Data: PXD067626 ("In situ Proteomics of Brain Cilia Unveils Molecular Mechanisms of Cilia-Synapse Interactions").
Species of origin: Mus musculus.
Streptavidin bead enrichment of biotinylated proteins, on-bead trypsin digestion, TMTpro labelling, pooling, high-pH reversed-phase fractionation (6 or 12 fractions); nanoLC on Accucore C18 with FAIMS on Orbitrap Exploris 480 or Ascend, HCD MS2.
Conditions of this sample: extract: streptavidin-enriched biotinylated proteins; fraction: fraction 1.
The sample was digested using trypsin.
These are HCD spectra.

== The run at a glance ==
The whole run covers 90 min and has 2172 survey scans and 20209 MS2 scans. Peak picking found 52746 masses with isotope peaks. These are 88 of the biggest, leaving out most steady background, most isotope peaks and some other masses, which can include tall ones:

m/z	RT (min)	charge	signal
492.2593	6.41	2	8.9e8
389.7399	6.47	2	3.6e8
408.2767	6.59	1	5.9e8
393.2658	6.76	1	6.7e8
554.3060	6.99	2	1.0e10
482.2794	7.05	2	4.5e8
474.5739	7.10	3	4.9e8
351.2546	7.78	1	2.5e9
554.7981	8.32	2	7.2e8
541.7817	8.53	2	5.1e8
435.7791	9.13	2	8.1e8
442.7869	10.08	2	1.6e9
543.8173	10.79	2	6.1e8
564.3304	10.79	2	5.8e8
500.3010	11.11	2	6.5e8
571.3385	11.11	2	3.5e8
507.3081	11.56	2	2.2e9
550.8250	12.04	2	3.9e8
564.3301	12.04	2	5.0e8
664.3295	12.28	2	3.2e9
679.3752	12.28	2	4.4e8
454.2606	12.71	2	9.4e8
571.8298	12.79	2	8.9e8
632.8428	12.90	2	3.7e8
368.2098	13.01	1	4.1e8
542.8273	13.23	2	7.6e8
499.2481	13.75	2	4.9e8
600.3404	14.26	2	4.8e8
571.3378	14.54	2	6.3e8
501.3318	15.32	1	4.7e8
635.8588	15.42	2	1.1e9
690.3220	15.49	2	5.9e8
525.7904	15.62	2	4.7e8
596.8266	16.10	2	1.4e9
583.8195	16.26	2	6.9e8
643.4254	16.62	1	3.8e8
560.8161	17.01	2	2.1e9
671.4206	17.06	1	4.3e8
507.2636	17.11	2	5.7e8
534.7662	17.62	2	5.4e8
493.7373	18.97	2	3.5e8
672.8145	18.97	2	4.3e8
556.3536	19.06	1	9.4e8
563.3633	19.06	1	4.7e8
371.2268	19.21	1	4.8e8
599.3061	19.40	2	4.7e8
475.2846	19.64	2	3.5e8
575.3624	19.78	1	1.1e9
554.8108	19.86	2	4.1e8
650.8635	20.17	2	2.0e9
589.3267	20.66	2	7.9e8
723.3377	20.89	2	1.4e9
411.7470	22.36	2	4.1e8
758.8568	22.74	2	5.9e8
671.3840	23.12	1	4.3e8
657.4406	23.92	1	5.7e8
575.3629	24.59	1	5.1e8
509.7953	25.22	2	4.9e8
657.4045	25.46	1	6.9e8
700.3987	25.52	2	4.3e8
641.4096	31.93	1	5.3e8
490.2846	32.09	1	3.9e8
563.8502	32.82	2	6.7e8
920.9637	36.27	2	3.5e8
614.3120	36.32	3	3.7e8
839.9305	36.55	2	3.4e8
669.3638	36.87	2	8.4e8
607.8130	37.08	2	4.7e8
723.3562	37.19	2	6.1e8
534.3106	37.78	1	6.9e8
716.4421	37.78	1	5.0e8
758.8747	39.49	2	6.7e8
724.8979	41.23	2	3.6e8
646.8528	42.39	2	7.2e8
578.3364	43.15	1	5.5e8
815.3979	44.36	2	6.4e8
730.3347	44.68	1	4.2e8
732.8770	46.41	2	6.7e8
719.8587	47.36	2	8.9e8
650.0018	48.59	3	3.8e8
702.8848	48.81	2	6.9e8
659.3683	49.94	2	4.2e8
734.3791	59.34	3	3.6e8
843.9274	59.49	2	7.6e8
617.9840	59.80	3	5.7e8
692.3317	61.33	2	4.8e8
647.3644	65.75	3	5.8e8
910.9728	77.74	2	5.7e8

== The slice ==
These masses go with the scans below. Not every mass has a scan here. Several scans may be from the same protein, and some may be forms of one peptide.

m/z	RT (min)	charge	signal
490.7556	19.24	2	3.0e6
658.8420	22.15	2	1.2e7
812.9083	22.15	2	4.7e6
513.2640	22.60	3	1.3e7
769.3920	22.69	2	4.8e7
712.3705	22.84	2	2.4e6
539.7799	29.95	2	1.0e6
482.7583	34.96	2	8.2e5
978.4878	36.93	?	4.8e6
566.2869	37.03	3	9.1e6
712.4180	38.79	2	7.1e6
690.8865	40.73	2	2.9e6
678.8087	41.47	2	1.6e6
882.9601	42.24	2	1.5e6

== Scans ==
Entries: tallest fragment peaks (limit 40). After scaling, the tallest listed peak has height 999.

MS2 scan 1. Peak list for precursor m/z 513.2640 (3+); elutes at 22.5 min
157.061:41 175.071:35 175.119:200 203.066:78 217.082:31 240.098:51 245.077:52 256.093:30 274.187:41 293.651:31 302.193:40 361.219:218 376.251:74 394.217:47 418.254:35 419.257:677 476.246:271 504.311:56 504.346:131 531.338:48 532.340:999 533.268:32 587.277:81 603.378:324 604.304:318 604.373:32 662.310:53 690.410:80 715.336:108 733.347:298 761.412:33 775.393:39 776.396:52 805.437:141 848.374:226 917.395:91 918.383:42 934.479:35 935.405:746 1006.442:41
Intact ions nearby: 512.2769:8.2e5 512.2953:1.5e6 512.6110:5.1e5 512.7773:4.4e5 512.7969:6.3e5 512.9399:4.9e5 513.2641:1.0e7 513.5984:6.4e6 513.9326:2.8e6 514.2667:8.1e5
Peak assignments:
* 175.119 = y1 +R
* 274.187 = y2 +V
* 361.219 = y3 +S
* 476.246 = y4 +D
* 604.304 = y5 +Q
* 733.347 = y6 +E
* 848.374 = y7 +D
* 935.405 = y8 +S
* 1006.442 = y9 +A
* 419.257 = b1 +(tmtpro)-N
* 532.340 = b2 +L
* 603.378 = b3 +A
* 690.410 = b4 +S
* 805.437 = b5 +D
* 934.479 = b6 +E
* 587.277 = y5-NH3
* 293.651 = y5-H2O++
* 715.336 = y6-H2O
* 917.395 = y8-H2O
* 918.383 = y8-NH3
* 504.346 = a2
* 175.071 = int(SD-CO)
* 203.066 = int(SD)
* 217.082 = int(DE-CO)
* 245.077 = int(DE)
Best candidate: (tmtpro)-NLASDEQDSVR
How sure: high, 99%
Also possible: n/a

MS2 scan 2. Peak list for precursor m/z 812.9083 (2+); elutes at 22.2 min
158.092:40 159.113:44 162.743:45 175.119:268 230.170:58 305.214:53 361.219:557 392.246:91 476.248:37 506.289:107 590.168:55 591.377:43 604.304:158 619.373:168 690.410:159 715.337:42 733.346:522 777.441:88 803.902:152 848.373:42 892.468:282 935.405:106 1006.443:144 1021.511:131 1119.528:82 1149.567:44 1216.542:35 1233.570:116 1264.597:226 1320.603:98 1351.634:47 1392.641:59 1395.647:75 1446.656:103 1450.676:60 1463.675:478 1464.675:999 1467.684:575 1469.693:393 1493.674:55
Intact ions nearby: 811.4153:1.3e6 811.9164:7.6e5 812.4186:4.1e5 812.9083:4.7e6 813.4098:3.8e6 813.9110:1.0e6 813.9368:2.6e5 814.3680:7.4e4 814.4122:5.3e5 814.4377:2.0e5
Compared with scan 1, the neutral mass is about 87.03 Da heavier. Shared peaks include scan 1's y1, y3, y4, y5, y6, y7, y8 and y9. Moved by the same mass: scan 1's b1 to 506.289 (b2 here), b2 to 619.373 (b3 here), b3 to 690.410 (b4 here), b4 to 777.441 (b5 here), b5 to 892.468 (b6 here).
Peak assignments:
* 175.119 = y1 +R
* 361.219 = y3 +SV
* 476.248 = y4 +D
* 604.304 = y5 +Q
* 733.346 = y6 +E
* 848.373 = y7 +D
* 935.405 = y8 +S
* 1006.443 = y9 +A
* 1119.528 = y10 +L
* 1233.570 = y11 +N
* 392.246 = b1 +(tmtpro)-S
* 506.289 = b2 +N
* 619.373 = b3 +L
* 690.410 = b4 +A
* 777.441 = b5 +S
* 892.468 = b6 +D
* 1021.511 = b7 +E
* 1149.567 = b8 +Q
* 1264.597 = b9 +D
* 1351.634 = b10 +S
* 158.092 = y1-NH3
* 715.337 = y6-H2O
* 1216.542 = y11-NH3
* 591.377 = a3
* 803.902 = precursor-H2O++
* 305.214 = whole tag
Best candidate: (tmtpro)-SNLASDEQDSVR
How sure: high, 99%
Also possible: n/a

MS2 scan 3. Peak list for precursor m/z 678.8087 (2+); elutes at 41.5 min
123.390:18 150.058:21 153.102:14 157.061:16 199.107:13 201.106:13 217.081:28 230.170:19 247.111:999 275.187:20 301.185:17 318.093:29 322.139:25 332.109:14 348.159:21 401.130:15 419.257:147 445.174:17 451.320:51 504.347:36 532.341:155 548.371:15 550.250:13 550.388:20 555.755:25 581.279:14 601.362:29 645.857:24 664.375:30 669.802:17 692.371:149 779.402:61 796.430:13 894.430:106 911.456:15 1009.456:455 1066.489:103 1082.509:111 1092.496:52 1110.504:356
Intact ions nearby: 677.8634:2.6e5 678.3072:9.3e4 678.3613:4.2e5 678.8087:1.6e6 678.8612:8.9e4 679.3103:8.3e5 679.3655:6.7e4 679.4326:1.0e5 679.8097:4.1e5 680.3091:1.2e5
Peak assignments:
* 150.058 = y1 +M
* 247.111 = y2 +P
* 348.159 = y3 +T
* 419.257 = b1 +(tmtpro)-N
* 532.341 = b2 +L
* 692.371 = b3 +C(cam)
* 779.402 = b4 +S
* 894.430 = b5 +D
* 1009.456 = b6 +D
* 1110.504 = b7 +T
* 445.174 = y4-H2O
* 1092.496 = b7-H2O
* 504.347 = a2
* 664.375 = a3
* 1082.509 = a7
* 669.802 = precursor-H2O++
* 199.107 = int(TP)
* 217.081 = int(DT)
* 318.093 = int(SDD)
* 332.109 = int(DDT)
Best candidate: (tmtpro)-NLC(cam)SDDTPM
How sure: high, 99%
Also possible: n/a

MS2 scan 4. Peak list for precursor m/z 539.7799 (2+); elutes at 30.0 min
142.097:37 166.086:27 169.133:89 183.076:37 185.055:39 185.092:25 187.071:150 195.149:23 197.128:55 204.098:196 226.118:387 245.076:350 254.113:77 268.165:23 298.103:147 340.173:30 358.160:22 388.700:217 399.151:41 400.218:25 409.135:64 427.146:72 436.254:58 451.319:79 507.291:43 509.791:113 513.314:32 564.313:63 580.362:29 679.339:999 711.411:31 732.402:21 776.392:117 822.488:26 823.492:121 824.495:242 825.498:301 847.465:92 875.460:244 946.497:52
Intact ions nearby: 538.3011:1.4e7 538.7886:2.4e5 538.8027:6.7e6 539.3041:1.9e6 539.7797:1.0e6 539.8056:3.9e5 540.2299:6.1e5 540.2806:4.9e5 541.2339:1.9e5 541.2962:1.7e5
Peak assignments:
* 204.098 = y2 +AN
* 400.218 = y4 +PV
* 436.254 = b1 +(tmtpro)-M
* 507.291 = b2 +A
* 564.313 = b3 +G
* 679.339 = b4 +D
* 776.392 = b5 +P
* 875.460 = b6 +V
* 946.497 = b7 +A
* 187.071 = y2-NH3
* 847.465 = a6
* 169.133 = int(PV-CO)
* 197.128 = int(PV)
* 268.165 = int(PVA)
Best candidate: (tmtpro)-MAGDPVAN
How sure: high, 99%
Also possible: n/a

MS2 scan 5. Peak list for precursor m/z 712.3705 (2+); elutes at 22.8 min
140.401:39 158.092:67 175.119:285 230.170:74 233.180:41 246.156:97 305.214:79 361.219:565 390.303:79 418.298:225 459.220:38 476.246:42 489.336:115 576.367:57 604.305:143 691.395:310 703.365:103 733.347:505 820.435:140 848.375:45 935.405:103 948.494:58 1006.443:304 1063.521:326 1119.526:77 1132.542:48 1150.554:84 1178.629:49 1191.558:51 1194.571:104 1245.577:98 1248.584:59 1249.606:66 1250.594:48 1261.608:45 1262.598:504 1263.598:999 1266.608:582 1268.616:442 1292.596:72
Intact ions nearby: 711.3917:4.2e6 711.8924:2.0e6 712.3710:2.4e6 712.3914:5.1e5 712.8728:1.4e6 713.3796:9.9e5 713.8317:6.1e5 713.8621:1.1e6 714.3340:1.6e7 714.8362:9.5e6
Compared with scan 1, this peptide measures about 114.04 Da lighter. Shared peaks include scan 1's y1, y3, y4, y5, y6, y7, y8 and y9. Shifted by that mass: scan 1's b2 to 418.298 (b1 here), b3 to 489.336 (b2 here), b4 to 576.367 (b3 here), b5 to 691.395 (b4 here), b6 to 820.435 (b5 here).
Peak assignments:
* 175.119 = y1 +R
* 361.219 = y3 +SV
* 476.246 = y4 +D
* 604.305 = y5 +Q
* 733.347 = y6 +E
* 848.375 = y7 +D
* 935.405 = y8 +S
* 1006.443 = y9 +A
* 418.298 = b1 +(tmtpro)-L
* 489.336 = b2 +A
* 576.367 = b3 +S
* 691.395 = b4 +D
* 820.435 = b5 +E
* 948.494 = b6 +Q
* 1063.521 = b7 +D
* 1150.554 = b8 +S
* 158.092 = y1-NH3
* 459.220 = y4-NH3
* 1132.542 = b8-H2O
* 390.303 = a1
* 703.365 = precursor-H2O++
* 305.214 = whole tag
Best candidate: (tmtpro)-LASDEQDSVR
How sure: high, 99%
Also possible: n/a

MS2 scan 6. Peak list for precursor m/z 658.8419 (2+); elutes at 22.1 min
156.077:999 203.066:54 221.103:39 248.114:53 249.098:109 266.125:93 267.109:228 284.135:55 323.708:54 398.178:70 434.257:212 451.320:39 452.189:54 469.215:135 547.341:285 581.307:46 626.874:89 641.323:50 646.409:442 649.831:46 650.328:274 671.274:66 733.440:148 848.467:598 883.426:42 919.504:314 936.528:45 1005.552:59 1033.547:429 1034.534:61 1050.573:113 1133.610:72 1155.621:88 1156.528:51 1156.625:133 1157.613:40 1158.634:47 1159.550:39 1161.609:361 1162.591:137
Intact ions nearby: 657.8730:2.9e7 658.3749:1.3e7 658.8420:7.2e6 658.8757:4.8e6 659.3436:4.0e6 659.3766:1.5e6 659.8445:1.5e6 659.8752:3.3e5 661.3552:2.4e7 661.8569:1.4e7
Peak assignments:
* 156.077 = y1 +H
* 284.135 = y2 +Q
* 398.178 = y3 +N
* 469.215 = y4 +A
* 671.274 = y6 +SD
* 883.426 = y8 +LV
* 434.257 = b1 +(tmtpro)-E
* 547.341 = b2 +L
* 646.409 = b3 +V
* 733.440 = b4 +S
* 848.467 = b5 +D
* 919.504 = b6 +A
* 1033.547 = b7 +N
* 1161.609 = b8 +Q
* 266.125 = y2-H2O
* 267.109 = y2-NH3
* 452.189 = y4-NH3
* 1005.552 = a7
* 1133.610 = a8
* 649.831 = precursor-H2O++
* 650.328 = precursor-NH3++
* 203.066 = int(SD)
Best candidate: (tmtpro)-ELVSDANQH
How sure: high, 99%
Also possible: n/a

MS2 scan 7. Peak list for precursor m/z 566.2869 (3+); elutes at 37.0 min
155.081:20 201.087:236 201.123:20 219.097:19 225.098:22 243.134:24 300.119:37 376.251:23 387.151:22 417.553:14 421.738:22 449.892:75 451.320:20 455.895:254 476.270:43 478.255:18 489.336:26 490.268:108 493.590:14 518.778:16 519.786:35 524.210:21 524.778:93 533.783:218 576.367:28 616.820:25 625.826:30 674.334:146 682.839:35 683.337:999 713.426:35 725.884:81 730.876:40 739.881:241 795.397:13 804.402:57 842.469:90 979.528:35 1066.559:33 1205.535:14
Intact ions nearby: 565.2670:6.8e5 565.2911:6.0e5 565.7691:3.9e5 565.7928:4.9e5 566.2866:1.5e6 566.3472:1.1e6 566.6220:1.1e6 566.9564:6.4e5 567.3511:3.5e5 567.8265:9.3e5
Peak assignments:
* 219.097 = y2 +EA
* 376.251 = b1 +(tmtpro)-A
* 489.336 = b2 +I
* 576.367 = b3 +S
* 713.426 = b4 +H
* 842.469 = b5 +E
* 421.738 = b5++
* 979.528 = b6 +H
* 490.268 = b6++
* 1066.559 = b7 +S
* 533.783 = b7++
* 625.826 = b9++ +PS
* 683.337 = b10++ +D
* 739.881 = b11++ +L
* 804.402 = b12++ +E
* 201.087 = y2-H2O
* 524.778 = b7-H2O++
* 616.820 = b9-H2O++
* 674.334 = b10-H2O++
* 730.876 = b11-H2O++
* 795.397 = b12-H2O++
* 201.123 = int(IS)
* 225.098 = int(SH)
* 243.134 = int(LE)
* 300.119 = int(PSD)
* 387.151 = int(SPSD)
Best candidate: (tmtpro)-AISHEHSPSDLEA
How sure: high, 99%
Also possible: n/a

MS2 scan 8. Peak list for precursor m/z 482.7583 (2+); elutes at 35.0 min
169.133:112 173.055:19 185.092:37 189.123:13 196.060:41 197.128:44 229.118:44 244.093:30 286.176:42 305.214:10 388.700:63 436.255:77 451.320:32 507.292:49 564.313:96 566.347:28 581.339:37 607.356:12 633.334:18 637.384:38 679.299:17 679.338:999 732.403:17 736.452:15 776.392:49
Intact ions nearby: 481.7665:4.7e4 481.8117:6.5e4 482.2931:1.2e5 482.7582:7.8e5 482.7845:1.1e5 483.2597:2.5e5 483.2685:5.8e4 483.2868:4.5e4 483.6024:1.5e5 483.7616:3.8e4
Relative to scan 4, this peptide measures about 114.04 Da lighter. Recurring here: that scan's b1, b2, b3, b4 and b5. Moved by the same mass: that scan's y4 to 286.176 (y3 here).
Peak assignments:
* 189.123 = y2 +VA
* 286.176 = y3 +P
* 436.255 = b1 +(tmtpro)-M
* 507.292 = b2 +A
* 564.313 = b3 +G
* 679.338 = b4 +D
* 776.392 = b5 +P
* 169.133 = int(PV-CO)
* 173.055 = int(GD)
* 197.128 = int(PV)
* 244.093 = int(AGD)
* 305.214 = whole tag
Best candidate: (tmtpro)-MAGDPVA
How sure: high, 98%
Also possible: n/a

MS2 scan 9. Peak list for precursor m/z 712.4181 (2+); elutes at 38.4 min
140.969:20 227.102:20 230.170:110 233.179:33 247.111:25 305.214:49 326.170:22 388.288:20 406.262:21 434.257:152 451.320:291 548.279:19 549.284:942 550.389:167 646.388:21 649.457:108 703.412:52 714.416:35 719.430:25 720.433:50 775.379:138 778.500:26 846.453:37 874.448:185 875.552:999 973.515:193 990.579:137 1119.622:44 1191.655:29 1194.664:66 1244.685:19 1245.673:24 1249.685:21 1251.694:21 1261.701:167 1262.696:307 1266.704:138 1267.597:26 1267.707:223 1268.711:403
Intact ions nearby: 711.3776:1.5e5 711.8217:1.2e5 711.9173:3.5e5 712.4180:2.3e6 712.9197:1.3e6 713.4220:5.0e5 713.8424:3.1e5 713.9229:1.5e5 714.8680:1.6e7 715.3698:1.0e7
Peak assignments:
* 451.320 = y1 +K(tmtpro)
* 550.389 = y2 +V
* 649.457 = y3 +V
* 778.500 = y4 +E
* 875.552 = y5 +P
* 990.579 = y6 +D
* 434.257 = b1 +(tmtpro)-E
* 549.284 = b2 +D
* 775.379 = b4 +PE
* 874.448 = b5 +V
* 973.515 = b6 +V
* 406.262 = a1
* 846.453 = a5
* 703.412 = precursor-H2O++
* 227.102 = int(PE)
* 326.170 = int(PEV)
* 305.214 = whole tag
Best candidate: (tmtpro)-EDPEVVK(tmtpro)
How sure: high, 99%
Also possible: n/a

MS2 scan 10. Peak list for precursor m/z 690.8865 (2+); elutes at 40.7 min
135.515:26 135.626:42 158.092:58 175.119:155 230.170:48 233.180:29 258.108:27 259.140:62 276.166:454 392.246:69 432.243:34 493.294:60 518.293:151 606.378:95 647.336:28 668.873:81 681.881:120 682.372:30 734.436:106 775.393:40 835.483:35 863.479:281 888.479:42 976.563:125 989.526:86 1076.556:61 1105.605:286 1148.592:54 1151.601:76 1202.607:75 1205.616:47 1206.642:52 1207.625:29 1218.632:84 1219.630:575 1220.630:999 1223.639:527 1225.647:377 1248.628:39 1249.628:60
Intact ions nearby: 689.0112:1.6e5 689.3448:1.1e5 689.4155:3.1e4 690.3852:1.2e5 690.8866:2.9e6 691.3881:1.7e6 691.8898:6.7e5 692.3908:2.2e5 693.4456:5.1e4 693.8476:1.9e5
Peak assignments:
* 175.119 = y1 +R
* 276.166 = y2 +T
* 518.293 = y4 +IE
* 647.336 = y5 +E
* 775.393 = y6 +Q
* 888.479 = y7 +L
* 989.526 = y8 +T
* 392.246 = b1 +(tmtpro)-S
* 493.294 = b2 +T
* 606.378 = b3 +L
* 734.436 = b4 +Q
* 863.479 = b5 +E
* 976.563 = b6 +I
* 1105.605 = b7 +E
* 158.092 = y1-NH3
* 259.140 = y2-NH3
* 835.483 = a5
* 681.881 = precursor-H2O++
* 682.372 = precursor-NH3++
* 258.108 = int(QE)
Best candidate: (tmtpro)-STLQEIETR
How sure: high, 99%
Also possible: n/a

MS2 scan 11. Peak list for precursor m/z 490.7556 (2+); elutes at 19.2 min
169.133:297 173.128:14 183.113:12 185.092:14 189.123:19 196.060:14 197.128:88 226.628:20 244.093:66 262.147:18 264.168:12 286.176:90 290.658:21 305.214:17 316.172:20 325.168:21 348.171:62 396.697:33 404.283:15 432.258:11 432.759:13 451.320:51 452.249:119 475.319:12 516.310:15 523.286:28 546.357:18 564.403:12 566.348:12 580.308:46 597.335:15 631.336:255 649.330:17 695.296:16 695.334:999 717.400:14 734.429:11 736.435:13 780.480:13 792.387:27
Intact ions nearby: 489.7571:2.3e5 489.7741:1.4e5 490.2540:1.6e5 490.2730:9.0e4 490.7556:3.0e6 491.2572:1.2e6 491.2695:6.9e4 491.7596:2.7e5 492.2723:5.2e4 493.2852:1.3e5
Against scan 8, the neutral mass is about 15.99 Da heavier. Recurring here: scan 8's y2 and y3. Moved by the same mass: that scan's b1 to 452.249, b2 to 523.286, b3 to 580.308, b4 to 695.334, b5 to 792.387.
Peak assignments:
* 189.123 = y2 +VA
* 286.176 = y3 +P
* 452.249 = b1 +(tmtpro)-M(ox)
* 523.286 = b2 +A
* 580.308 = b3 +G
* 695.334 = b4 +D
* 792.387 = b5 +P
* 516.310 = b3-CH4SO
* 631.336 = b4-CH4SO
* 169.133 = int(PV-CO)
* 197.128 = int(PV)
* 244.093 = int(AGD)
* 305.214 = whole tag
Best candidate: (tmtpro)-M(ox)AGDPVA
How sure: high, 98%
Also possible: n/a

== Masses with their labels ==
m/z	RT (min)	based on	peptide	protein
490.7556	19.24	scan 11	(tmtpro)-M(ox)AGDPVA	Ppp2r1a
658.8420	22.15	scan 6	(tmtpro)-ELVSDANQH	Ppp2r1a
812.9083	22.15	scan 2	(tmtpro)-SNLASDEQDSVR	Ppp2r1a
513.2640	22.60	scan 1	(tmtpro)-NLASDEQDSVR	Ppp2r1a (or a close relative)
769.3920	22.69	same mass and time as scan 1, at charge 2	(tmtpro)-NLASDEQDSVR	Ppp2r1a (or a close relative)
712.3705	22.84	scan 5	(tmtpro)-LASDEQDSVR	Ppp2r1a (or a close relative)
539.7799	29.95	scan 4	(tmtpro)-MAGDPVAN	Ppp2r1a
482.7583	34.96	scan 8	(tmtpro)-MAGDPVA	Ppp2r1a
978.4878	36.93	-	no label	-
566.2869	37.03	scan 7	(tmtpro)-AISHEHSPSDLEA	Ppp2r1a
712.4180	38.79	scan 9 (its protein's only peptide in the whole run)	(tmtpro)-EDPEVVK(tmtpro)	Tgfbr3 (rests on one peptide)
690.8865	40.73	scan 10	(tmtpro)-STLQEIETR	Ngef
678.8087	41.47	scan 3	(tmtpro)-NLC(cam)SDDTPM	Ppp2r1a
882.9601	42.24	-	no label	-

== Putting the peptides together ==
- Scans 1, 2, 3, 4, 5, 6, 7, 8 and 11: 8 peptides of Serine/threonine-protein phosphatase 2A 65 kDa regulatory subunit A alpha isoform (Ppp2r1a, Q76MZ3). These scans cover residues 114-126, 172-180, 210-221, 332-340 and 528-535 of its 589 residues. 2 of the peptides could also come from a close relative.